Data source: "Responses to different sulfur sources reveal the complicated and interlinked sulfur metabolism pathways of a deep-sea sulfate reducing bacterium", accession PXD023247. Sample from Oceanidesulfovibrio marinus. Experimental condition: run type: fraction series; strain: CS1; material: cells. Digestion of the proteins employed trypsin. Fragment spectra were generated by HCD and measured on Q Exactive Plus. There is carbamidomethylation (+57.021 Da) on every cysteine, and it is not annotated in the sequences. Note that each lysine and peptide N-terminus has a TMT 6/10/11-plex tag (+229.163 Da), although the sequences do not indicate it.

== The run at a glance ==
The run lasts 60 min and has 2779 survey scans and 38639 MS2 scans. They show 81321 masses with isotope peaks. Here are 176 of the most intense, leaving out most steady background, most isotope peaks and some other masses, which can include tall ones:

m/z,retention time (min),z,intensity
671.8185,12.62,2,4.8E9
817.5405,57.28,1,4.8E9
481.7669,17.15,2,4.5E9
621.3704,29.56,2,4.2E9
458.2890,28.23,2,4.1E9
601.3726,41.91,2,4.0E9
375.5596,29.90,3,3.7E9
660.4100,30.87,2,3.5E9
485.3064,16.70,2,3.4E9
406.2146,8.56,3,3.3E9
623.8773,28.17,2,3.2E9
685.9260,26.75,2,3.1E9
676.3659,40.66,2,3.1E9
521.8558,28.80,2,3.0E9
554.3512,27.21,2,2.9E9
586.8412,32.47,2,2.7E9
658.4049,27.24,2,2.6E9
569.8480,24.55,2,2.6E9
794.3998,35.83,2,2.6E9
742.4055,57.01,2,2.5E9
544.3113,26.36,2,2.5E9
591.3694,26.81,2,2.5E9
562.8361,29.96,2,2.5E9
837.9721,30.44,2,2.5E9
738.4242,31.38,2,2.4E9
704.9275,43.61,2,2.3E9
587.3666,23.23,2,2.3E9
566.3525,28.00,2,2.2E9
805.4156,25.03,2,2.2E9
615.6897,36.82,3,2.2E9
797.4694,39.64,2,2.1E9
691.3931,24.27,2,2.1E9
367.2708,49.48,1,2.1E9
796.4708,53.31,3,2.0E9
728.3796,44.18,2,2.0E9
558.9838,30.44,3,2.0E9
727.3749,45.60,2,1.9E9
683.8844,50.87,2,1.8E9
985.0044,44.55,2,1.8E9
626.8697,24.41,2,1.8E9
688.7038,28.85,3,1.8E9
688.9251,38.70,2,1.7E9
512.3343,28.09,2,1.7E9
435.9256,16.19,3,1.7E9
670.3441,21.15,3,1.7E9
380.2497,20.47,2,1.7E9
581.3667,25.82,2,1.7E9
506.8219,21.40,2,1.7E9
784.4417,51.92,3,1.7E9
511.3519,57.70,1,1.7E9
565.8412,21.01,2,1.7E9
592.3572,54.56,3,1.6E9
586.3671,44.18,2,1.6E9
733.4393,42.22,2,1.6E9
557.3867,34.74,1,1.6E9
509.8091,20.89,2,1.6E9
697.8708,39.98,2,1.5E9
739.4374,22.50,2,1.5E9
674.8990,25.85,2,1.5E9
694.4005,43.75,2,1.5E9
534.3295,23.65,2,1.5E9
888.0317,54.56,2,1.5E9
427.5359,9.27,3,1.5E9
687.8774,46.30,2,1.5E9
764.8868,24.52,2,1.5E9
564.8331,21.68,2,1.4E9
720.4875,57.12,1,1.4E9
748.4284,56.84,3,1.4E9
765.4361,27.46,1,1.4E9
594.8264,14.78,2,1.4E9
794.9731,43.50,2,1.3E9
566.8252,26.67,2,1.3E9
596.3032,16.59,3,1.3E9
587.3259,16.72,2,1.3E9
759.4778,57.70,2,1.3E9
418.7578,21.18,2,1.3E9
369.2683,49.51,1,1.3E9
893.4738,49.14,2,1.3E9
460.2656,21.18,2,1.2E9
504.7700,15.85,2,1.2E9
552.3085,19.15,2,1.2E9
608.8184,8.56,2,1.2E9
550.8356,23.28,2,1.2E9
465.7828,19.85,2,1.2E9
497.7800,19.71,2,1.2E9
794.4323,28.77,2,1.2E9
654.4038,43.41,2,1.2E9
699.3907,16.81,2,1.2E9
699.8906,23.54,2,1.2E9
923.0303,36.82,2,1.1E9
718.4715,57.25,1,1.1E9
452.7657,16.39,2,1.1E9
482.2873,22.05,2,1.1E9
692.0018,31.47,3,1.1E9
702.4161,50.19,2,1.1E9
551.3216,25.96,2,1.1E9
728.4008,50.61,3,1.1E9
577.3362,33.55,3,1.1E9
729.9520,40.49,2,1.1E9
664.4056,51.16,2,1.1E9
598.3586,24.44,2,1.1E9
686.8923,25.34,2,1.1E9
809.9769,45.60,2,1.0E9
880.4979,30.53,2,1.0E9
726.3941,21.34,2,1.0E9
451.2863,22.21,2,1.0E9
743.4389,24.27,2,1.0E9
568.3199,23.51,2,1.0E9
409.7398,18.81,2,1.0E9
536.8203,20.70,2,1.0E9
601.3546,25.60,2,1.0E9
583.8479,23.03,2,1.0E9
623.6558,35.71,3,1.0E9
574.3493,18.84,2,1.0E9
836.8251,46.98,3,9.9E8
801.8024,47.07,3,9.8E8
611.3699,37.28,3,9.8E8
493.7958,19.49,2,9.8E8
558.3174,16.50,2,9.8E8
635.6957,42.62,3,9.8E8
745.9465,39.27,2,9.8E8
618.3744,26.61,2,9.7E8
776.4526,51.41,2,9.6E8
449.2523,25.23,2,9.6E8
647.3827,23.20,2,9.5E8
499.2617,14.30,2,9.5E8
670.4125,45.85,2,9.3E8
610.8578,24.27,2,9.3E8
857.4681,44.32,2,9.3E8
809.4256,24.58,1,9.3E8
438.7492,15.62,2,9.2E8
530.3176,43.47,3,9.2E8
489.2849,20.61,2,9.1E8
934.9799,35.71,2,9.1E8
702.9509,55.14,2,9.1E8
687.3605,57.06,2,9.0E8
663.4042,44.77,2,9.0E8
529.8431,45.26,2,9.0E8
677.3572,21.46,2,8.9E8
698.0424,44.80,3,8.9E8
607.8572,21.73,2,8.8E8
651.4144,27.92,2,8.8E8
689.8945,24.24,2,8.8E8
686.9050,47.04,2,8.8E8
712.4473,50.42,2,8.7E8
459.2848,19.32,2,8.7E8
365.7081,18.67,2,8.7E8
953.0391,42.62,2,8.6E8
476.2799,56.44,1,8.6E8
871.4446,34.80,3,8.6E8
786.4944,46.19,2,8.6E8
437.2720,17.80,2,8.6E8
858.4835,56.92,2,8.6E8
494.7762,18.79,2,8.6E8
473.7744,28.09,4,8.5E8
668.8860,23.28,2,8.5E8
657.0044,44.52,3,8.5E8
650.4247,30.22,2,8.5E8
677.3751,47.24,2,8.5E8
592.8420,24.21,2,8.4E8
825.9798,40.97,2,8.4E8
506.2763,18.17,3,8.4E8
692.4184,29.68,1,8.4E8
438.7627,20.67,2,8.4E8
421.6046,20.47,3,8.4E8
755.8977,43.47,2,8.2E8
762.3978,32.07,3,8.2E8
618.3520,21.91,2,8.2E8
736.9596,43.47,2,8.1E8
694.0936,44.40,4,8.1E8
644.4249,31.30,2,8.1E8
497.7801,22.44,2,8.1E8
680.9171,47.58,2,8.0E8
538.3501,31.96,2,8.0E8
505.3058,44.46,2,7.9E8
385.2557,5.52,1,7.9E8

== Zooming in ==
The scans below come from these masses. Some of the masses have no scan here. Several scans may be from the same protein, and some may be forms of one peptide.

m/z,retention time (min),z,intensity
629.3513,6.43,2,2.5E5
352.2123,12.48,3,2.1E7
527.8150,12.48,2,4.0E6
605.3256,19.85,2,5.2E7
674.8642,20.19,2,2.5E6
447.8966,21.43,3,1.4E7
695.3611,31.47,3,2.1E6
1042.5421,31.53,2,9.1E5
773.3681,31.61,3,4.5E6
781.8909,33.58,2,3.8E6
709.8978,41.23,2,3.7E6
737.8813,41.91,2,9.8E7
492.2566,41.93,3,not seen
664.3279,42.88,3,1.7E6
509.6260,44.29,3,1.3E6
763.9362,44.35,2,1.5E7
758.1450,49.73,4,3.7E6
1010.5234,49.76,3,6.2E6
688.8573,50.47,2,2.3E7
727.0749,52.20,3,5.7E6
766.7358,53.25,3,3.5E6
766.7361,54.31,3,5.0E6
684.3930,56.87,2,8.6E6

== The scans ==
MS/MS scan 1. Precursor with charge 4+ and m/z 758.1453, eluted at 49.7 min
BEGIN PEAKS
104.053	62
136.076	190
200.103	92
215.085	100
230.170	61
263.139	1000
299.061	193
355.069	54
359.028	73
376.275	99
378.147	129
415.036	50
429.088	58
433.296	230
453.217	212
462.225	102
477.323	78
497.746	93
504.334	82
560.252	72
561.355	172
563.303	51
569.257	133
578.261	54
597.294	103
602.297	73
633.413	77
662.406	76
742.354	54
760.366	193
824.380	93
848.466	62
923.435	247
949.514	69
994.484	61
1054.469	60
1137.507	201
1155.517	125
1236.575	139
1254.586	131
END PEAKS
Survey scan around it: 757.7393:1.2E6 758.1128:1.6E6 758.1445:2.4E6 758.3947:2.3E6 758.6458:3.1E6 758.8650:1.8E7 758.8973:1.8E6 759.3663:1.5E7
Best match: ACFDTVAQAASTDSSLLITGETGAGK (prob. 90%)
Protein: Sigma-54-dependent Fis family transcriptional regulator (DQK91_10480, A0A6P1ZGY1)
Explained peaks:
BEGIN PEAKS
104.053	62 (n/a)
136.076	190 (n/a)
200.103	92 (n/a)
215.085	100 (n/a)
230.170	61 (intact tag)
263.139	1000 (n/a)
299.061	193 (n/a)
355.069	54 (n/a)
359.028	73 (n/a)
376.275	99 (y1)
378.147	129 (n/a)
415.036	50 (n/a)
429.088	58 (n/a)
433.296	230 (y2)
453.217	212 (n/a)
462.225	102 (n/a)
477.323	78 (n/a)
497.746	93 (n/a)
504.334	82 (y3)
560.252	72 (n/a)
561.355	172 (y4)
563.303	51 (n/a)
569.257	133 (n/a)
578.261	54 (n/a)
597.294	103 (n/a)
602.297	73 (n/a)
633.413	77 (n/a)
662.406	76 (y5)
742.354	54 (n/a)
760.366	193 (n/a)
824.380	93 (b5)
848.466	62 (y7)
923.435	247 (n/a)
949.514	69 (y8)
994.484	61 (b7)
1054.469	60 (n/a)
1137.507	201 (n/a)
1155.517	125 (n/a)
1236.575	139 (n/a)
1254.586	131 (n/a)
END PEAKS

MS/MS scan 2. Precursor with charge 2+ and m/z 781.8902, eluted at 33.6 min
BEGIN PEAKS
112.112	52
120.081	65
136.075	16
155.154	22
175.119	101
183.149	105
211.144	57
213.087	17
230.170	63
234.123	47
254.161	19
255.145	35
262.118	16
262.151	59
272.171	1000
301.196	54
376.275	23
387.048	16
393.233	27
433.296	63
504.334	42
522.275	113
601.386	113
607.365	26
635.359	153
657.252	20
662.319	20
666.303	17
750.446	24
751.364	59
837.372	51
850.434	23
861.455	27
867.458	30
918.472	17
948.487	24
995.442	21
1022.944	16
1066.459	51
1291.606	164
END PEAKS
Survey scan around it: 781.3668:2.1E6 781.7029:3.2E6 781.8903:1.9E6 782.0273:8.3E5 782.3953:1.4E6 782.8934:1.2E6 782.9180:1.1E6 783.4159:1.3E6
Best match: YEIPESPMDPR (prob. 95%)
Protein: Glutamate decarboxylase (E8L03_10135, A0ABX6NG61)
Explained peaks:
BEGIN PEAKS
112.112	52 (n/a)
120.081	65 (n/a)
136.075	16 (imm(Y))
155.154	22 (n/a)
175.119	101 (y1)
183.149	105 (int. IP-CO)
211.144	57 (int. IP)
213.087	17 (int. DP)
230.170	63 (intact tag)
234.123	47 (n/a)
254.161	19 (y2-H2O)
255.145	35 (y2-NH3)
262.118	16 (n/a)
262.151	59 (n/a)
272.171	1000 (y2)
301.196	54 (n/a)
376.275	23 (n/a)
387.048	16 (n/a)
393.233	27 (b1)
433.296	63 (n/a)
504.334	42 (n/a)
522.275	113 (b2)
601.386	113 (n/a)
607.365	26 (a3)
635.359	153 (b3)
657.252	20 (int. PESPMD)
662.319	20 (n/a)
666.303	17 (n/a)
750.446	24 (n/a)
751.364	59 (n/a)
837.372	51 (n/a)
850.434	23 (n/a)
861.455	27 (b5)
867.458	30 (n/a)
918.472	17 (n/a)
948.487	24 (b6)
995.442	21 (n/a)
1022.944	16 (n/a)
1066.459	51 (n/a)
1291.606	164 (b9)
END PEAKS

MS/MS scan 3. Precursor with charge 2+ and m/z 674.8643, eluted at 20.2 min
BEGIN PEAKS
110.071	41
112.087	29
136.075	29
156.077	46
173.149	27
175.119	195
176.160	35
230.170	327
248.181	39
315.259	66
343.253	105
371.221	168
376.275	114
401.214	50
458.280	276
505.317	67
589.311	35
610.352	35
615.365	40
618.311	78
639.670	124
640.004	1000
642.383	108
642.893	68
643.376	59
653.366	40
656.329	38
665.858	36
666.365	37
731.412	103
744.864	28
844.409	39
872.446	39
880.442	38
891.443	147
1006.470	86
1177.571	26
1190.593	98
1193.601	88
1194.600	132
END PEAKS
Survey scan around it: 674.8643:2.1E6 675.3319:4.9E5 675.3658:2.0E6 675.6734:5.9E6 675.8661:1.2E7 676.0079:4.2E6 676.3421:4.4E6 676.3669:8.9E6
Best match: IDCPEEK (prob. 99%)
Protein: Phosphomannomutase/phosphoglucomutase (E8L03_08310, A0ABX6NEE6)
Explained peaks:
BEGIN PEAKS
110.071	41 (n/a)
112.087	29 (n/a)
136.075	29 (n/a)
156.077	46 (n/a)
173.149	27 (n/a)
175.119	195 (n/a)
176.160	35 (n/a)
230.170	327 (intact tag)
248.181	39 (n/a)
315.259	66 (a1)
343.253	105 (b1)
371.221	168 (n/a)
376.275	114 (y1)
401.214	50 (n/a)
458.280	276 (b2)
505.317	67 (y2)
589.311	35 (n/a)
610.352	35 (n/a)
615.365	40 (n/a)
618.311	78 (b3)
639.670	124 (n/a)
640.004	1000 (n/a)
642.383	108 (n/a)
642.893	68 (n/a)
643.376	59 (n/a)
653.366	40 (n/a)
656.329	38 (n/a)
665.858	36 (p-H2O 2+)
666.365	37 (p-H2O 2+ isotope)
731.412	103 (y4)
744.864	28 (n/a)
844.409	39 (b5)
872.446	39 (n/a)
880.442	38 (n/a)
891.443	147 (y5)
1006.470	86 (y6)
1177.571	26 (n/a)
1190.593	98 (n/a)
1193.601	88 (n/a)
1194.600	132 (n/a)
END PEAKS

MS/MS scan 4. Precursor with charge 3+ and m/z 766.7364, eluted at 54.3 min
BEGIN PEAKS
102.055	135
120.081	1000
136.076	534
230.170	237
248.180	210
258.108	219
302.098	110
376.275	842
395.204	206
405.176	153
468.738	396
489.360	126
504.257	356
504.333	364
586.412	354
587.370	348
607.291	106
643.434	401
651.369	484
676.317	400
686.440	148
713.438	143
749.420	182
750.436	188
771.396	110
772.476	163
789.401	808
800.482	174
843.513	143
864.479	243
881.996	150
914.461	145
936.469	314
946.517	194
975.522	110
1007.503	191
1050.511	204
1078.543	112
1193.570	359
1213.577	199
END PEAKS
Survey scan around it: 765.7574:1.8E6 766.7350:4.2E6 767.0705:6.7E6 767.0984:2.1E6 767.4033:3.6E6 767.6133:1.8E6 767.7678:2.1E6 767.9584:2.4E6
Best match: DMAELFAADLQNVM(ox)QK (prob. 99%)
Protein: Glutamate decarboxylase (E8L03_10135, A0ABX6NG61)
Explained peaks:
BEGIN PEAKS
102.055	135 (imm(E))
120.081	1000 (imm(F))
136.076	534 (n/a)
230.170	237 (intact tag)
248.180	210 (n/a)
258.108	219 (int. AAD)
302.098	110 (n/a)
376.275	842 (y1)
395.204	206 (n/a)
405.176	153 (int. FAAD)
468.738	396 (n/a)
489.360	126 (n/a)
504.257	356 (n/a)
504.333	364 (y2)
586.412	354 (n/a)
587.370	348 (y3-CH4SO)
607.291	106 (n/a)
643.434	401 (n/a)
651.369	484 (y3)
676.317	400 (b4)
686.440	148 (y4-CH4SO)
713.438	143 (n/a)
749.420	182 (n/a)
750.436	188 (y4)
771.396	110 (b5-H2O)
772.476	163 (n/a)
789.401	808 (b5)
800.482	174 (y5-CH4SO)
843.513	143 (n/a)
864.479	243 (y5)
881.996	150 (n/a)
914.461	145 (n/a)
936.469	314 (b6)
946.517	194 (n/a)
975.522	110 (n/a)
1007.503	191 (b7)
1050.511	204 (n/a)
1078.543	112 (b8)
1193.570	359 (b9)
1213.577	199 (n/a)
END PEAKS

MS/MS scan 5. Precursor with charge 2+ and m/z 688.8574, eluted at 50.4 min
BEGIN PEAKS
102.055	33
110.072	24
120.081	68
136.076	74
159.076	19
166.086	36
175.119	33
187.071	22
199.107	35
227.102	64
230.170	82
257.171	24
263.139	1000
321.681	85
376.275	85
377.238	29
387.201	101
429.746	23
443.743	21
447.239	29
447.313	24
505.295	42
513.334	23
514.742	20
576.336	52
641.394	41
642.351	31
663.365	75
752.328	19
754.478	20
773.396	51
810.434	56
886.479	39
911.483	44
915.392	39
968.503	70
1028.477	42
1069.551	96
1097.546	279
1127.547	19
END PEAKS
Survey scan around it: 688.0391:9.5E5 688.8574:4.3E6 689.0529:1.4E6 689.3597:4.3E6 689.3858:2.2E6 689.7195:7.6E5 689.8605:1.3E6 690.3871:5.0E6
Best match: none found

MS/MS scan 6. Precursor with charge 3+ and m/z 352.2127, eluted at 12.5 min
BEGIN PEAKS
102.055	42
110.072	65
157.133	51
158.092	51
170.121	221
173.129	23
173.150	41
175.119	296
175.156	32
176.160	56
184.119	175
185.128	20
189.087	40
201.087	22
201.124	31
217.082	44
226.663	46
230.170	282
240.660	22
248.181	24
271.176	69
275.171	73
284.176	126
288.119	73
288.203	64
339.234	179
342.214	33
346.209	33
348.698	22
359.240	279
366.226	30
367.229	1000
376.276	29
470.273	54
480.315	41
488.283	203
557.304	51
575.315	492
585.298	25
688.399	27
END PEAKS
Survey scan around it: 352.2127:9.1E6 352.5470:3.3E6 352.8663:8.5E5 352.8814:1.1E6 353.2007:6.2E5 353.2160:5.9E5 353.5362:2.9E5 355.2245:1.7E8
Best match: HISEAIR (prob. 99%)
Protein: Glutamate decarboxylase (E8L03_10135, A0ABX6NG61)
Explained peaks:
BEGIN PEAKS
102.055	42 (imm(E))
110.072	65 (imm(H))
157.133	51 (int. AI-CO)
158.092	51 (y1-NH3)
170.121	221 (n/a)
173.129	23 (int. IS-CO)
173.150	41 (n/a)
175.119	296 (y1)
175.156	32 (n/a)
176.160	56 (n/a)
184.119	175 (b1 2+)
185.128	20 (int. AI)
189.087	40 (int. SE-CO)
201.087	22 (int. EA)
201.124	31 (int. IS)
217.082	44 (int. SE)
226.663	46 (n/a)
230.170	282 (intact tag)
240.660	22 (b2 2+)
248.181	24 (n/a)
271.176	69 (y2-NH3)
275.171	73 (b3-H2O 2+)
284.176	126 (b3 2+)
288.119	73 (int. SEA)
288.203	64 (y2)
339.234	179 (a1)
342.214	33 (y3-NH3)
346.209	33 (p-H2O 3+)
348.698	22 (b4 2+)
359.240	279 (y3)
366.226	30 (n/a)
367.229	1000 (b1)
376.276	29 (n/a)
470.273	54 (y4-H2O)
480.315	41 (b2)
488.283	203 (y4)
557.304	51 (y5-H2O)
575.315	492 (y5)
585.298	25 (n/a)
688.399	27 (y6)
END PEAKS

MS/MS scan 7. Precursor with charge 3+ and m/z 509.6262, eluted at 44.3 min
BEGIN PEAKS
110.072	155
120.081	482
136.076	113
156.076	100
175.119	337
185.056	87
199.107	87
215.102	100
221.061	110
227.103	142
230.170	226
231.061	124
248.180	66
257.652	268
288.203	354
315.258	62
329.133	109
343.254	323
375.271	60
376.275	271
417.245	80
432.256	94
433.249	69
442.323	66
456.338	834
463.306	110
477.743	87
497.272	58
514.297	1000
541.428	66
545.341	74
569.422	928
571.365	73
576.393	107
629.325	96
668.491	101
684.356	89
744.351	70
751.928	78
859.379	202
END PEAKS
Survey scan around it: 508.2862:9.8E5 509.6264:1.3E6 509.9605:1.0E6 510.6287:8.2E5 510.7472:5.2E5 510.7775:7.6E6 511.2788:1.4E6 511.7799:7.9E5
Best match: ILIVDDDPEIR (prob. 99%)
Protein: Sigma-54-dependent Fis family transcriptional regulator (DQK91_10480, A0A6P1ZGY1)
Explained peaks:
BEGIN PEAKS
110.072	155 (n/a)
120.081	482 (n/a)
136.076	113 (n/a)
156.076	100 (n/a)
175.119	337 (y1)
185.056	87 (n/a)
199.107	87 (int. PE-CO)
215.102	100 (int. VD)
221.061	110 (n/a)
227.103	142 (int. PE)
230.170	226 (intact tag)
231.061	124 (int. DD)
248.180	66 (n/a)
257.652	268 (y4 2+)
288.203	354 (y2)
315.258	62 (a1)
329.133	109 (n/a)
343.254	323 (b1)
375.271	60 (n/a)
376.275	271 (n/a)
417.245	80 (y3)
432.256	94 (n/a)
433.249	69 (n/a)
442.323	66 (n/a)
456.338	834 (b2)
463.306	110 (n/a)
477.743	87 (n/a)
497.272	58 (y4-NH3)
514.297	1000 (y4)
541.428	66 (a3)
545.341	74 (n/a)
569.422	928 (b3)
571.365	73 (n/a)
576.393	107 (n/a)
629.325	96 (y5)
668.491	101 (b4)
684.356	89 (n/a)
744.351	70 (y6)
751.928	78 (n/a)
859.379	202 (y7)
END PEAKS

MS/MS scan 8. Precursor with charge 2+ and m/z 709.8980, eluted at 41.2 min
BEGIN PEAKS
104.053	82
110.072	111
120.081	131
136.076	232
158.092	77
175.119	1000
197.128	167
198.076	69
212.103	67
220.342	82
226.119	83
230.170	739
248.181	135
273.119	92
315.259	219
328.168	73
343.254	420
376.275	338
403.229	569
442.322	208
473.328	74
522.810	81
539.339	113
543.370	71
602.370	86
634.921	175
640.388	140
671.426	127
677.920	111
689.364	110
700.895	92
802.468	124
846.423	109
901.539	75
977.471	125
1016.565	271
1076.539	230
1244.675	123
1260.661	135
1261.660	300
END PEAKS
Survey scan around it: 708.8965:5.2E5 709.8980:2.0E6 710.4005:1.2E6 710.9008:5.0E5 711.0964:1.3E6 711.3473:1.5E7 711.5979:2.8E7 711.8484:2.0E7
Best match: IVTQMVDLDR (prob. 99%)
Protein: ATP-grasp domain-containing protein (DQK91_05210, A0A6P1ZKD0)
Explained peaks:
BEGIN PEAKS
104.053	82 (imm(M))
110.072	111 (n/a)
120.081	131 (n/a)
136.076	232 (n/a)
158.092	77 (y1-NH3)
175.119	1000 (y1)
197.128	167 (n/a)
198.076	69 (n/a)
212.103	67 (n/a)
220.342	82 (n/a)
226.119	83 (n/a)
230.170	739 (intact tag)
248.181	135 (n/a)
273.119	92 (y2-NH3)
315.259	219 (a1)
328.168	73 (n/a)
343.254	420 (b1)
376.275	338 (n/a)
403.229	569 (y3)
442.322	208 (b2)
473.328	74 (n/a)
522.810	81 (n/a)
539.339	113 (n/a)
543.370	71 (b3)
602.370	86 (n/a)
634.921	175 (n/a)
640.388	140 (n/a)
671.426	127 (b4)
677.920	111 (n/a)
689.364	110 (n/a)
700.895	92 (p-H2O 2+)
802.468	124 (b5)
846.423	109 (n/a)
901.539	75 (b6)
977.471	125 (y8)
1016.565	271 (b7)
1076.539	230 (y9)
1244.675	123 (b9)
1260.661	135 (n/a)
1261.660	300 (n/a)
END PEAKS

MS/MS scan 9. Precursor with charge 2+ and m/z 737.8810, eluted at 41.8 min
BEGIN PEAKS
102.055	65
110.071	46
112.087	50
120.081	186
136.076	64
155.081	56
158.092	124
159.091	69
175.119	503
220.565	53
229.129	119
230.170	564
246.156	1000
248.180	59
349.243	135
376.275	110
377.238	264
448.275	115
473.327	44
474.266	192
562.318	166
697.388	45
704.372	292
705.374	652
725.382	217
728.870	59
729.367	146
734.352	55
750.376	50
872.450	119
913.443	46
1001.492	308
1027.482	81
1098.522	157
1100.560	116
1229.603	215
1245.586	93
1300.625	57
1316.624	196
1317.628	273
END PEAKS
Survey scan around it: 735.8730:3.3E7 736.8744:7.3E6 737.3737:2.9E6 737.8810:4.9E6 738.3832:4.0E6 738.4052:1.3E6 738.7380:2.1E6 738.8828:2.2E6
Best match: FANYFEVEAR (prob. 99%)
Protein: Glutamate decarboxylase (E8L03_10135, A0ABX6NG61)
Explained peaks:
BEGIN PEAKS
102.055	65 (imm(E))
110.071	46 (n/a)
112.087	50 (imm(R-NH3))
120.081	186 (imm(F))
136.076	64 (imm(Y))
155.081	56 (n/a)
158.092	124 (y1-NH3)
159.091	69 (n/a)
175.119	503 (y1)
220.565	53 (n/a)
229.129	119 (y2-NH3)
230.170	564 (intact tag)
246.156	1000 (y2)
248.180	59 (n/a)
349.243	135 (a1)
376.275	110 (n/a)
377.238	264 (b1)
448.275	115 (b2)
473.327	44 (n/a)
474.266	192 (y4)
562.318	166 (b3)
697.388	45 (a4)
704.372	292 (n/a)
705.374	652 (n/a)
725.382	217 (b4)
728.870	59 (p-H2O 2+)
729.367	146 (p-NH3 2+)
734.352	55 (n/a)
750.376	50 (y6)
872.450	119 (b5)
913.443	46 (y7)
1001.492	308 (b6)
1027.482	81 (y8)
1098.522	157 (y9)
1100.560	116 (b7)
1229.603	215 (b8)
1245.586	93 (n/a)
1300.625	57 (n/a)
1316.624	196 (n/a)
1317.628	273 (n/a)
END PEAKS

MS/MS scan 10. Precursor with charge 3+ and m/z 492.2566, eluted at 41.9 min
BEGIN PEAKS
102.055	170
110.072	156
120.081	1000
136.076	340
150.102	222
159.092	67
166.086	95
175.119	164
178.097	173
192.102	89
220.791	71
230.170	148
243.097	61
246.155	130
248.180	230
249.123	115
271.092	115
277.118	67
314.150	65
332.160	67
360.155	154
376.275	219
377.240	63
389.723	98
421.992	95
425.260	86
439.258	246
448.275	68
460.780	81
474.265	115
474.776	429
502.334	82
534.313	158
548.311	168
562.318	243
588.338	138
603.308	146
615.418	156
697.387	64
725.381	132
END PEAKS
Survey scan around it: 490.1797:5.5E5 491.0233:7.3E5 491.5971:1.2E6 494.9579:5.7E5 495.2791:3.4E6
Same neutral mass as scan 9, at another charge and at about the same time. The peaks in common include that scan's b1, b2, b3, b4, y1, y2 and y4.
Best match: FANYFEVEAR (prob. 99%)
Protein: Glutamate decarboxylase (E8L03_10135, A0ABX6NG61)
Explained peaks:
BEGIN PEAKS
102.055	170 (imm(E))
110.072	156 (n/a)
120.081	1000 (imm(F))
136.076	340 (imm(Y))
150.102	222 (n/a)
159.092	67 (n/a)
166.086	95 (n/a)
175.119	164 (y1)
178.097	173 (n/a)
192.102	89 (n/a)
220.791	71 (n/a)
230.170	148 (intact tag)
243.097	61 (n/a)
246.155	130 (y2)
248.180	230 (n/a)
249.123	115 (n/a)
271.092	115 (n/a)
277.118	67 (n/a)
314.150	65 (n/a)
332.160	67 (n/a)
360.155	154 (n/a)
376.275	219 (n/a)
377.240	63 (b1)
389.723	98 (n/a)
421.992	95 (n/a)
425.260	86 (n/a)
439.258	246 (n/a)
448.275	68 (b2)
460.780	81 (n/a)
474.265	115 (y4)
474.776	429 (n/a)
502.334	82 (n/a)
534.313	158 (n/a)
548.311	168 (n/a)
562.318	243 (b3)
588.338	138 (n/a)
603.308	146 (y5)
615.418	156 (n/a)
697.387	64 (a4)
725.381	132 (b4)
END PEAKS

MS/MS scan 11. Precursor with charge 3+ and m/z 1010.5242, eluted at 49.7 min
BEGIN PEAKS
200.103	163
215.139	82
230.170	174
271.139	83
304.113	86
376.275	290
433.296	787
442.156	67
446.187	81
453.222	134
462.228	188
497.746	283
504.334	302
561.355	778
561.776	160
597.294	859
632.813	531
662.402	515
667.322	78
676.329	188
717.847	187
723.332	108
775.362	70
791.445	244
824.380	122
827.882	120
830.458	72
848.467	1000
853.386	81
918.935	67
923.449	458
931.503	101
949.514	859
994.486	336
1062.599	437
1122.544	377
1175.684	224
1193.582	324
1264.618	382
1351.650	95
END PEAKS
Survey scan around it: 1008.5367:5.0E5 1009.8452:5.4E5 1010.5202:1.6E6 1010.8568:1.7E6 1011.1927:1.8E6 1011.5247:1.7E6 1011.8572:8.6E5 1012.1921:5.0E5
The same neutral mass as scan 1, at another charge and at about the same time. The peaks in common include scan 1's b7, y1, y2, y3, y4, y5, y7 and y8.
Best match: ACFDTVAQAASTDSSLLITGETGAGK (prob. 99%)
Protein: Sigma-54-dependent Fis family transcriptional regulator (DQK91_10480, A0A6P1ZGY1)
Explained peaks:
BEGIN PEAKS
200.103	163 (int. AQ)
215.139	82 (int. IT)
230.170	174 (intact tag)
271.139	83 (int. AQA)
304.113	86 (int. STD)
376.275	290 (y1)
433.296	787 (y2)
442.156	67 (n/a)
446.187	81 (n/a)
453.222	134 (n/a)
462.228	188 (n/a)
497.746	283 (n/a)
504.334	302 (y3)
561.355	778 (y4)
561.776	160 (n/a)
597.294	859 (n/a)
632.813	531 (n/a)
662.402	515 (y5)
667.322	78 (n/a)
676.329	188 (n/a)
717.847	187 (n/a)
723.332	108 (b4)
775.362	70 (n/a)
791.445	244 (y6)
824.380	122 (b5)
827.882	120 (n/a)
830.458	72 (y7-H2O)
848.467	1000 (y7)
853.386	81 (n/a)
918.935	67 (n/a)
923.449	458 (b6)
931.503	101 (y8-H2O)
949.514	859 (y8)
994.486	336 (b7)
1062.599	437 (y9)
1122.544	377 (b8)
1175.684	224 (y10)
1193.582	324 (b9)
1264.618	382 (b10)
1351.650	95 (b11)
END PEAKS

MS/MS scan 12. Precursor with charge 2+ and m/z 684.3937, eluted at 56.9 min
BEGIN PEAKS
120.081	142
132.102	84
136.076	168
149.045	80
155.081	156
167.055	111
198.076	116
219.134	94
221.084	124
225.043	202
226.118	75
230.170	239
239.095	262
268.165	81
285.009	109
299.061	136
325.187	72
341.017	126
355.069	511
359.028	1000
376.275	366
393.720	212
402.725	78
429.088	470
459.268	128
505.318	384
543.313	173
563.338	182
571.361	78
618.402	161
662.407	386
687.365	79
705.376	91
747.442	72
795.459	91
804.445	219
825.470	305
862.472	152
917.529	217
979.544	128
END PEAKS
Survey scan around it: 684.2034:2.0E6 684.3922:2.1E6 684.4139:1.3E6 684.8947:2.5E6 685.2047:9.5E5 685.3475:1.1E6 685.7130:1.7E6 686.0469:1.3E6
Best match: YGLVYPGLGSL (prob. 99%)
Protein: Glutamate decarboxylase (E8L03_10135, A0ABX6NG61)
Explained peaks:
BEGIN PEAKS
120.081	142 (n/a)
132.102	84 (y1)
136.076	168 (imm(Y))
149.045	80 (n/a)
155.081	156 (n/a)
167.055	111 (n/a)
198.076	116 (n/a)
219.134	94 (y2)
221.084	124 (n/a)
225.043	202 (n/a)
226.118	75 (n/a)
230.170	239 (intact tag)
239.095	262 (n/a)
268.165	81 (n/a)
285.009	109 (n/a)
299.061	136 (n/a)
325.187	72 (n/a)
341.017	126 (n/a)
355.069	511 (n/a)
359.028	1000 (n/a)
376.275	366 (n/a)
393.720	212 (n/a)
402.725	78 (n/a)
429.088	470 (n/a)
459.268	128 (n/a)
505.318	384 (n/a)
543.313	173 (y6)
563.338	182 (b3)
571.361	78 (n/a)
618.402	161 (n/a)
662.407	386 (b4)
687.365	79 (n/a)
705.376	91 (n/a)
747.442	72 (n/a)
795.459	91 (n/a)
804.445	219 (n/a)
825.470	305 (b5)
862.472	152 (n/a)
917.529	217 (n/a)
979.544	128 (b7)
END PEAKS

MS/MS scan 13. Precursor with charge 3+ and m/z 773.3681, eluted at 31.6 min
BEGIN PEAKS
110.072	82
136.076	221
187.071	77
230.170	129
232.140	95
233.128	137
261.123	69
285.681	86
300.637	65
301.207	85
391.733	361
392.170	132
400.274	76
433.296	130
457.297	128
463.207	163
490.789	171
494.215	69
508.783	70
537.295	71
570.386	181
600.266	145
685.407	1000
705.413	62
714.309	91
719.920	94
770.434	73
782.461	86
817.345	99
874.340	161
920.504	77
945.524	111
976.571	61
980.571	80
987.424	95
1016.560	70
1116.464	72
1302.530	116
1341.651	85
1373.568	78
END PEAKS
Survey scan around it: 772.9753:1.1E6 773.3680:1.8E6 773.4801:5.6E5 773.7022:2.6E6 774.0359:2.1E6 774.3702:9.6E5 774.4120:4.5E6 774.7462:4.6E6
Best match: AVGLDPYAGEELCNHACGR (prob. 99%)
Protein: Uncharacterized protein (E8L03_06880, A0ABX6NEL9)
Explained peaks:
BEGIN PEAKS
110.072	82 (imm(H))
136.076	221 (imm(Y))
187.071	77 (int. GE)
230.170	129 (intact tag)
232.140	95 (y2)
233.128	137 (int. PY-CO)
261.123	69 (int. PY)
285.681	86 (n/a)
300.637	65 (y5 2+)
301.207	85 (b1)
391.733	361 (n/a)
392.170	132 (y3)
400.274	76 (b2)
433.296	130 (n/a)
457.297	128 (b3)
463.207	163 (y4)
490.789	171 (n/a)
494.215	69 (y8 2+)
508.783	70 (n/a)
537.295	71 (n/a)
570.386	181 (b4)
600.266	145 (y5)
685.407	1000 (b5)
705.413	62 (n/a)
714.309	91 (y6)
719.920	94 (n/a)
770.434	73 (n/a)
782.461	86 (b6)
817.345	99 (y14 2+)
874.340	161 (y7)
920.504	77 (n/a)
945.524	111 (b7)
976.571	61 (n/a)
980.571	80 (n/a)
987.424	95 (y8)
1016.560	70 (b8)
1116.464	72 (y9)
1302.530	116 (y11)
1341.651	85 (n/a)
1373.568	78 (y12)
END PEAKS

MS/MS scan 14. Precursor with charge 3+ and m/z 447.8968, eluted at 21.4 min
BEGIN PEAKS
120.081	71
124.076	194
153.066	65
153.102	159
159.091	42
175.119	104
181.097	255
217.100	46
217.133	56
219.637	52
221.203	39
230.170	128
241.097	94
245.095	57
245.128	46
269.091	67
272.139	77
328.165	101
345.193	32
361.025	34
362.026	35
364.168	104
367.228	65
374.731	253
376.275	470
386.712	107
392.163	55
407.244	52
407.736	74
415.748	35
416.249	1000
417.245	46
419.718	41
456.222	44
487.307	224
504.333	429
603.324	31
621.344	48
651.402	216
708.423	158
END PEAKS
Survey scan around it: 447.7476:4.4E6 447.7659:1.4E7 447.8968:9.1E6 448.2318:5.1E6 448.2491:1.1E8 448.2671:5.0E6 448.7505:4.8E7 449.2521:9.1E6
Best match: HAADDWLER (prob. 90%)
Protein: Mechanosensitive ion channel family protein (DQK91_03685, A0A6P1ZJP4)
Explained peaks:
BEGIN PEAKS
120.081	71 (n/a)
124.076	194 (n/a)
153.066	65 (n/a)
153.102	159 (n/a)
159.091	42 (imm(W))
175.119	104 (y1)
181.097	255 (n/a)
217.100	46 (n/a)
217.133	56 (n/a)
219.637	52 (b2 2+)
221.203	39 (n/a)
230.170	128 (intact tag)
241.097	94 (n/a)
245.095	57 (n/a)
245.128	46 (n/a)
269.091	67 (n/a)
272.139	77 (n/a)
328.165	101 (n/a)
345.193	32 (n/a)
361.025	34 (n/a)
362.026	35 (n/a)
364.168	104 (n/a)
367.228	65 (b1)
374.731	253 (n/a)
376.275	470 (n/a)
386.712	107 (n/a)
392.163	55 (n/a)
407.244	52 (n/a)
407.736	74 (n/a)
415.748	35 (n/a)
416.249	1000 (n/a)
417.245	46 (y3)
419.718	41 (n/a)
456.222	44 (n/a)
487.307	224 (n/a)
504.333	429 (n/a)
603.324	31 (y4)
621.344	48 (n/a)
651.402	216 (n/a)
708.423	158 (n/a)
END PEAKS

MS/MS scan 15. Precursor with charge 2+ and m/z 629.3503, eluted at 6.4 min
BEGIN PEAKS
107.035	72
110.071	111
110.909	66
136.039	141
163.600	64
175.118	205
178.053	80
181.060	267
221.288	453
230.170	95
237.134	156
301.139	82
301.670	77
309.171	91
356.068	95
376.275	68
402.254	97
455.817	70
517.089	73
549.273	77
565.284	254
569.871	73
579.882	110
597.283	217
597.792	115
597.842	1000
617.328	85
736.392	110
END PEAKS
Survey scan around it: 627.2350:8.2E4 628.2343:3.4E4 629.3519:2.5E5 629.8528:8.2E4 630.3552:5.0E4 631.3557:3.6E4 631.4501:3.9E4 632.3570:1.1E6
Best match: not identified

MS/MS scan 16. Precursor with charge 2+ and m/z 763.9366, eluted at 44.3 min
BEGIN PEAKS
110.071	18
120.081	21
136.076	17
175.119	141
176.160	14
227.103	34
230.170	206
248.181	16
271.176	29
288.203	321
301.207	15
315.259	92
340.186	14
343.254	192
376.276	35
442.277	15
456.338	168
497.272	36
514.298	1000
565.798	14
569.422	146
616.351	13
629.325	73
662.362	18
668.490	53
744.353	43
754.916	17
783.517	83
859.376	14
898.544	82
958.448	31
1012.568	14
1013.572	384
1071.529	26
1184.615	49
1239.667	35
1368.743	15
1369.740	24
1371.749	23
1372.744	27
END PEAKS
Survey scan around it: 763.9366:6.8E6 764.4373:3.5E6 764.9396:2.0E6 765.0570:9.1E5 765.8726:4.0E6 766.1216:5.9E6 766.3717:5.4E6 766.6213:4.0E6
The same neutral mass as scan 7, in a different charge state and at about the same time. Shared peaks include that scan's b3, b4, y1, y2, y4, y5, y6 and y7.
Best match: ILIVDDDPEIR (prob. 99%)
Protein: Sigma-54-dependent Fis family transcriptional regulator (DQK91_10480, A0A6P1ZGY1)
Explained peaks:
BEGIN PEAKS
110.071	18 (n/a)
120.081	21 (n/a)
136.076	17 (n/a)
175.119	141 (y1)
176.160	14 (n/a)
227.103	34 (int. PE)
230.170	206 (intact tag)
248.181	16 (n/a)
271.176	29 (y2-NH3)
288.203	321 (y2)
301.207	15 (n/a)
315.259	92 (a1)
340.186	14 (int. PEI)
343.254	192 (b1)
376.276	35 (n/a)
442.277	15 (n/a)
456.338	168 (b2)
497.272	36 (y4-NH3)
514.298	1000 (y4)
565.798	14 (n/a)
569.422	146 (b3)
616.351	13 (n/a)
629.325	73 (y5)
662.362	18 (n/a)
668.490	53 (b4)
744.353	43 (y6)
754.916	17 (n/a)
783.517	83 (b5)
859.376	14 (y7)
898.544	82 (b6)
958.448	31 (y8)
1012.568	14 (n/a)
1013.572	384 (b7)
1071.529	26 (y9)
1184.615	49 (y10)
1239.667	35 (b9)
1368.743	15 (n/a)
1369.740	24 (n/a)
1371.749	23 (n/a)
1372.744	27 (n/a)
END PEAKS

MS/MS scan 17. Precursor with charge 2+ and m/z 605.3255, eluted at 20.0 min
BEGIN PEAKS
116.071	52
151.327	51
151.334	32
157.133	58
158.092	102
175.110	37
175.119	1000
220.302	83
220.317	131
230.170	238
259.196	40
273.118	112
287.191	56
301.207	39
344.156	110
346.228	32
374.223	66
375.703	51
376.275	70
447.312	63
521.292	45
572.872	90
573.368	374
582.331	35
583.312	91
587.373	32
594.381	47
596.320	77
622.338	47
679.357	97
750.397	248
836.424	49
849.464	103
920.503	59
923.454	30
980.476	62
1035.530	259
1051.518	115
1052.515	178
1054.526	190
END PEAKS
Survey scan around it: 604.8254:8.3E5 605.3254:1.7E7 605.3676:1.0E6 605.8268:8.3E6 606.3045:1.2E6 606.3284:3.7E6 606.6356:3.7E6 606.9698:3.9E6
Best match: GSFTGAVADR (prob. 99%)
Protein: Sigma-54-dependent Fis family transcriptional regulator (DQK91_10480, A0A6P1ZGY1)
Explained peaks:
BEGIN PEAKS
116.071	52 (n/a)
151.327	51 (n/a)
151.334	32 (n/a)
157.133	58 (n/a)
158.092	102 (y1-NH3)
175.110	37 (n/a)
175.119	1000 (y1)
220.302	83 (n/a)
220.317	131 (n/a)
230.170	238 (intact tag)
259.196	40 (a1)
273.118	112 (y2-NH3)
287.191	56 (b1)
301.207	39 (n/a)
344.156	110 (y3-NH3)
346.228	32 (a2)
374.223	66 (b2)
375.703	51 (n/a)
376.275	70 (n/a)
447.312	63 (n/a)
521.292	45 (b3)
572.872	90 (n/a)
573.368	374 (n/a)
582.331	35 (n/a)
583.312	91 (n/a)
587.373	32 (n/a)
594.381	47 (n/a)
596.320	77 (p-H2O 2+)
622.338	47 (b4)
679.357	97 (b5)
750.397	248 (b6)
836.424	49 (y8)
849.464	103 (b7)
920.503	59 (b8)
923.454	30 (y9)
980.476	62 (n/a)
1035.530	259 (b9)
1051.518	115 (n/a)
1052.515	178 (n/a)
1054.526	190 (n/a)
END PEAKS

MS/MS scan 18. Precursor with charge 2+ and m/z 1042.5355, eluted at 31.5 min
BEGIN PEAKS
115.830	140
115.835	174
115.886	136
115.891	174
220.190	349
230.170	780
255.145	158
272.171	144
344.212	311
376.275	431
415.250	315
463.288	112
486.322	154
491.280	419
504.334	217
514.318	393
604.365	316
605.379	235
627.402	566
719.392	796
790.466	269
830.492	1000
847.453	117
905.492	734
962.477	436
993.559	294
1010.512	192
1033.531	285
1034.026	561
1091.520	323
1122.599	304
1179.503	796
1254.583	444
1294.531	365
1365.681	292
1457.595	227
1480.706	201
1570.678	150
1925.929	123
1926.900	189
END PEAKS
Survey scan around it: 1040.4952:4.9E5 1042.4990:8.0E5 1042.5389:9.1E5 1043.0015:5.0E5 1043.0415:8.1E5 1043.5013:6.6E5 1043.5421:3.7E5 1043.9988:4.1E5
Best match: NFIDQDEYPQTQK (prob. 99%)
Protein: Glutamate decarboxylase (E8L03_10135, A0ABX6NG61)
Explained peaks:
BEGIN PEAKS
115.830	140 (n/a)
115.835	174 (n/a)
115.886	136 (n/a)
115.891	174 (n/a)
220.190	349 (n/a)
230.170	780 (intact tag)
255.145	158 (n/a)
272.171	144 (n/a)
344.212	311 (b1)
376.275	431 (y1)
415.250	315 (n/a)
463.288	112 (a2)
486.322	154 (y2-H2O)
491.280	419 (b2)
504.334	217 (y2)
514.318	393 (n/a)
604.365	316 (b3)
605.379	235 (y3)
627.402	566 (n/a)
719.392	796 (b4)
790.466	269 (n/a)
830.492	1000 (y5)
847.453	117 (b5)
905.492	734 (n/a)
962.477	436 (b6)
993.559	294 (y6)
1010.512	192 (n/a)
1033.531	285 (p-H2O 2+)
1034.026	561 (p-NH3 2+)
1091.520	323 (b7)
1122.599	304 (y7)
1179.503	796 (n/a)
1254.583	444 (b8)
1294.531	365 (n/a)
1365.681	292 (y9)
1457.595	227 (n/a)
1480.706	201 (y10)
1570.678	150 (n/a)
1925.929	123 (n/a)
1926.900	189 (n/a)
END PEAKS

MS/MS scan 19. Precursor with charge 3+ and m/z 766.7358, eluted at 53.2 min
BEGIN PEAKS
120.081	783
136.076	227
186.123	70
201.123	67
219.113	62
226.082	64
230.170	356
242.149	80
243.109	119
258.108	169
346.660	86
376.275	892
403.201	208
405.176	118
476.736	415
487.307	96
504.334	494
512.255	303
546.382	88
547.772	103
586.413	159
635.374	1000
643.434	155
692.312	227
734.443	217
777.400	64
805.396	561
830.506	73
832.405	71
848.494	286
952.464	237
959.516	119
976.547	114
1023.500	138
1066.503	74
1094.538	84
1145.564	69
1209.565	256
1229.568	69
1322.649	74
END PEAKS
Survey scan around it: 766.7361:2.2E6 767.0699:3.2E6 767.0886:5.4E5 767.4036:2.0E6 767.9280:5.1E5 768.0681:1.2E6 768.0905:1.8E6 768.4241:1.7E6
Best match: DM(ox)AELFAADLQNVMQK (prob. 99%)
Protein: Glutamate decarboxylase (E8L03_10135, A0ABX6NG61)
Explained peaks:
BEGIN PEAKS
120.081	783 (imm(F))
136.076	227 (n/a)
186.123	70 (n/a)
201.123	67 (n/a)
219.113	62 (int. FA)
226.082	64 (n/a)
230.170	356 (intact tag)
242.149	80 (int. LQ)
243.109	119 (int. QN)
258.108	169 (int. AAD)
346.660	86 (n/a)
376.275	892 (y1)
403.201	208 (n/a)
405.176	118 (int. FAAD)
476.736	415 (n/a)
487.307	96 (y2-NH3)
504.334	494 (y2)
512.255	303 (n/a)
546.382	88 (n/a)
547.772	103 (n/a)
586.413	159 (n/a)
635.374	1000 (y3)
643.434	155 (n/a)
692.312	227 (b4)
734.443	217 (y4)
777.400	64 (a5)
805.396	561 (b5)
830.506	73 (n/a)
832.405	71 (n/a)
848.494	286 (n/a)
952.464	237 (b6)
959.516	119 (y6-NH3)
976.547	114 (y6)
1023.500	138 (b7)
1066.503	74 (n/a)
1094.538	84 (b8)
1145.564	69 (b9-CH4SO)
1209.565	256 (b9)
1229.568	69 (n/a)
1322.649	74 (b10)
END PEAKS

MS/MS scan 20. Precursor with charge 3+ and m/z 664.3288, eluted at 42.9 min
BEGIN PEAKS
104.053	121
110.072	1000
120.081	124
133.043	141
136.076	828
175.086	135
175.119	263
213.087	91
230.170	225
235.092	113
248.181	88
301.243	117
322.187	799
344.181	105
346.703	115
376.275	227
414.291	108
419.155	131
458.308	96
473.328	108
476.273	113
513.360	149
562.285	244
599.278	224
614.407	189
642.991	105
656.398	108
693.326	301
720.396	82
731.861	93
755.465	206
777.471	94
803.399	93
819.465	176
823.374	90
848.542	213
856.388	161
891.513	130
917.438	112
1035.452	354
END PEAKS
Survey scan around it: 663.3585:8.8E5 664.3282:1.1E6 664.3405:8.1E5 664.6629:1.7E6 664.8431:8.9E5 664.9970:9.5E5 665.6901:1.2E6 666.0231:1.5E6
Best match: VM(ox)PFVHPDEAWDFR (prob. 99%)
Protein: Glutamate decarboxylase (E8L03_10135, A0ABX6NG61)
Explained peaks:
BEGIN PEAKS
104.053	121 (imm(M))
110.072	1000 (imm(H))
120.081	124 (imm(F))
133.043	141 (n/a)
136.076	828 (n/a)
175.086	135 (n/a)
175.119	263 (y1)
213.087	91 (n/a)
230.170	225 (intact tag)
235.092	113 (n/a)
248.181	88 (n/a)
301.243	117 (a1)
322.187	799 (y2)
344.181	105 (n/a)
346.703	115 (n/a)
376.275	227 (n/a)
414.291	108 (n/a)
419.155	131 (n/a)
458.308	96 (n/a)
473.328	108 (n/a)
476.273	113 (b2)
513.360	149 (n/a)
562.285	244 (n/a)
599.278	224 (n/a)
614.407	189 (n/a)
642.991	105 (p-CH4SO 3+)
656.398	108 (b4-CH4SO)
693.326	301 (n/a)
720.396	82 (b4)
731.861	93 (n/a)
755.465	206 (b5-CH4SO)
777.471	94 (n/a)
803.399	93 (n/a)
819.465	176 (b5)
823.374	90 (y6)
848.542	213 (n/a)
856.388	161 (n/a)
891.513	130 (n/a)
917.438	112 (n/a)
1035.452	354 (y8)
END PEAKS

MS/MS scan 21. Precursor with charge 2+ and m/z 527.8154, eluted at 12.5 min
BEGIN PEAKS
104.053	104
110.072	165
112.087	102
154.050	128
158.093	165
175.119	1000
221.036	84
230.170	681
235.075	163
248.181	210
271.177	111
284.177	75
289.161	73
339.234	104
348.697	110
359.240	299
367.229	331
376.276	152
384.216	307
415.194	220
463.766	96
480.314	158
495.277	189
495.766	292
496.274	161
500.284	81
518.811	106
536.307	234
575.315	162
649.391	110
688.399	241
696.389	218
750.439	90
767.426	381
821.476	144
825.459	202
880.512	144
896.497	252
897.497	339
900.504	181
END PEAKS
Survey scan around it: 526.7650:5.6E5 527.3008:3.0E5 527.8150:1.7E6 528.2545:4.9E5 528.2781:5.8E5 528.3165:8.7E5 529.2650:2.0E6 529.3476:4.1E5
The same neutral mass as scan 6, at another charge and at about the same time. Recurring here: that scan's b1, b2, b4 2+, y1, y3, y5 and y6.
Best match: HISEAIR (prob. 95%)
Protein: Glutamate decarboxylase (E8L03_10135, A0ABX6NG61)
Explained peaks:
BEGIN PEAKS
104.053	104 (n/a)
110.072	165 (imm(H))
112.087	102 (imm(R-NH3))
154.050	128 (n/a)
158.093	165 (y1-NH3)
175.119	1000 (y1)
221.036	84 (n/a)
230.170	681 (intact tag)
235.075	163 (n/a)
248.181	210 (n/a)
271.177	111 (y2-NH3)
284.177	75 (n/a)
289.161	73 (n/a)
339.234	104 (a1)
348.697	110 (b4 2+)
359.240	299 (y3)
367.229	331 (b1)
376.276	152 (n/a)
384.216	307 (b5 2+)
415.194	220 (n/a)
463.766	96 (n/a)
480.314	158 (b2)
495.277	189 (n/a)
495.766	292 (n/a)
496.274	161 (n/a)
500.284	81 (n/a)
518.811	106 (p-H2O 2+)
536.307	234 (n/a)
575.315	162 (y5)
649.391	110 (n/a)
688.399	241 (y6)
696.389	218 (b4)
750.439	90 (n/a)
767.426	381 (b5)
821.476	144 (n/a)
825.459	202 (n/a)
880.512	144 (b6)
896.497	252 (n/a)
897.497	339 (n/a)
900.504	181 (n/a)
END PEAKS

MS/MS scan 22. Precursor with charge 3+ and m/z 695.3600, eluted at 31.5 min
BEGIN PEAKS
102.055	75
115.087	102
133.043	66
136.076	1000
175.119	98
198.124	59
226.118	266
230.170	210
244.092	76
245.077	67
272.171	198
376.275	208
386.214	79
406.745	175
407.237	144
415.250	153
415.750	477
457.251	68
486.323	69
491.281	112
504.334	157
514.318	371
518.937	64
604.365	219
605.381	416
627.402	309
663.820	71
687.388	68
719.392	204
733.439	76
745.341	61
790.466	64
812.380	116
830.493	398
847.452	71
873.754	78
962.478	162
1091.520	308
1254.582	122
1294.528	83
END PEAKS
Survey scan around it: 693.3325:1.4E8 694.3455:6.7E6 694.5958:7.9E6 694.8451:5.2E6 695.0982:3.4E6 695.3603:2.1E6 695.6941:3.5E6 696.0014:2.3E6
The same neutral mass as scan 18, at another charge and at about the same time. Recurring here: that scan's b5, b6, b7, b8, y1, y2, y3 and y5.
Best match: NFIDQDEYPQTQK (prob. 99%)
Protein: Glutamate decarboxylase (E8L03_10135, A0ABX6NG61)
Explained peaks:
BEGIN PEAKS
102.055	75 (imm(E))
115.087	102 (n/a)
133.043	66 (n/a)
136.076	1000 (imm(Y))
175.119	98 (n/a)
198.124	59 (int. PQ-CO)
226.118	266 (int. PQ)
230.170	210 (intact tag)
244.092	76 (int. DQ)
245.077	67 (int. DE)
272.171	198 (n/a)
376.275	208 (y1)
386.214	79 (n/a)
406.745	175 (y5-H2O 2+)
407.237	144 (y5-NH3 2+)
415.250	153 (n/a)
415.750	477 (y5 2+)
457.251	68 (n/a)
486.323	69 (y2-H2O)
491.281	112 (b2)
504.334	157 (y2)
514.318	371 (n/a)
518.937	64 (n/a)
604.365	219 (b3)
605.381	416 (y3)
627.402	309 (n/a)
663.820	71 (n/a)
687.388	68 (n/a)
719.392	204 (b4)
733.439	76 (y4)
745.341	61 (n/a)
790.466	64 (n/a)
812.380	116 (n/a)
830.493	398 (y5)
847.452	71 (b5)
873.754	78 (n/a)
962.478	162 (b6)
1091.520	308 (b7)
1254.582	122 (b8)
1294.528	83 (n/a)
END PEAKS

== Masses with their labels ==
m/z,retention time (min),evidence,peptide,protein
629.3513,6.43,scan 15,no label,-
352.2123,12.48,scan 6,HISEAIR,Glutamate decarboxylase (A0ABX6NG61)
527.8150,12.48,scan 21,HISEAIR,Glutamate decarboxylase (A0ABX6NG61)
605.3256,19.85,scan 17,GSFTGAVADR,Sigma-54-dependent Fis family transcriptional regulator (A0A6P1ZGY1)
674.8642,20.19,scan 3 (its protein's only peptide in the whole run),IDCPEEK,Phosphomannomutase/phosphoglucomutase (A0ABX6NEE6) (rests on one peptide)
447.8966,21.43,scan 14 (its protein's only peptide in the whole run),HAADDWLER,Mechanosensitive ion channel family protein (A0A6P1ZJP4) (rests on one peptide)
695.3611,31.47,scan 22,NFIDQDEYPQTQK,Glutamate decarboxylase (A0ABX6NG61)
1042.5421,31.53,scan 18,NFIDQDEYPQTQK,Glutamate decarboxylase (A0ABX6NG61)
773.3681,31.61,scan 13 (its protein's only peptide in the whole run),AVGLDPYAGEELCNHACGR,Uncharacterized protein (A0ABX6NEL9) (rests on one peptide)
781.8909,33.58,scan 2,YEIPESPMDPR,Glutamate decarboxylase (A0ABX6NG61)
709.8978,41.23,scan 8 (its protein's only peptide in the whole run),IVTQMVDLDR,ATP-grasp domain-containing protein (A0A6P1ZKD0) (rests on one peptide)
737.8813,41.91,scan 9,FANYFEVEAR,Glutamate decarboxylase (A0ABX6NG61)
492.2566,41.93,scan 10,FANYFEVEAR,Glutamate decarboxylase (A0ABX6NG61)
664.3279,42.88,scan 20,VM(ox)PFVHPDEAWDFR,Glutamate decarboxylase (A0ABX6NG61)
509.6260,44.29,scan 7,ILIVDDDPEIR,Sigma-54-dependent Fis family transcriptional regulator (A0A6P1ZGY1)
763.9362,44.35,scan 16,ILIVDDDPEIR,Sigma-54-dependent Fis family transcriptional regulator (A0A6P1ZGY1)
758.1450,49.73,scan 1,ACFDTVAQAASTDSSLLITGETGAGK,Sigma-54-dependent Fis family transcriptional regulator (A0A6P1ZGY1)
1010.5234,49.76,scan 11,ACFDTVAQAASTDSSLLITGETGAGK,Sigma-54-dependent Fis family transcriptional regulator (A0A6P1ZGY1)
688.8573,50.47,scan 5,no label,-
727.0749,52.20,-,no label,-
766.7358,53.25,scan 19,DM(ox)AELFAADLQNVMQK,Glutamate decarboxylase (A0ABX6NG61)
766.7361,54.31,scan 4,DMAELFAADLQNVM(ox)QK,Glutamate decarboxylase (A0ABX6NG61)
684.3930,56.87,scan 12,YGLVYPGLGSL,Glutamate decarboxylase (A0ABX6NG61)

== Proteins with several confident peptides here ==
- Scans 1, 7, 11, 16 and 17: 3 peptides of Sigma-54-dependent Fis family transcriptional regulator (DQK91_10480, A0A6P1ZGY1). These scans cover residues 4-14, 146-171 and 212-221 of its 479 residues.
- Scans 2, 4, 6, 9, 10, 12, 18, 19, 20, 21 and 22: 7 peptides of Glutamate decarboxylase (E8L03_10135, A0ABX6NG61). These scans cover residues 80-90, 133-145, 218-227, 299-312, 326-336, 438-444 and 476-491 of its 511 residues.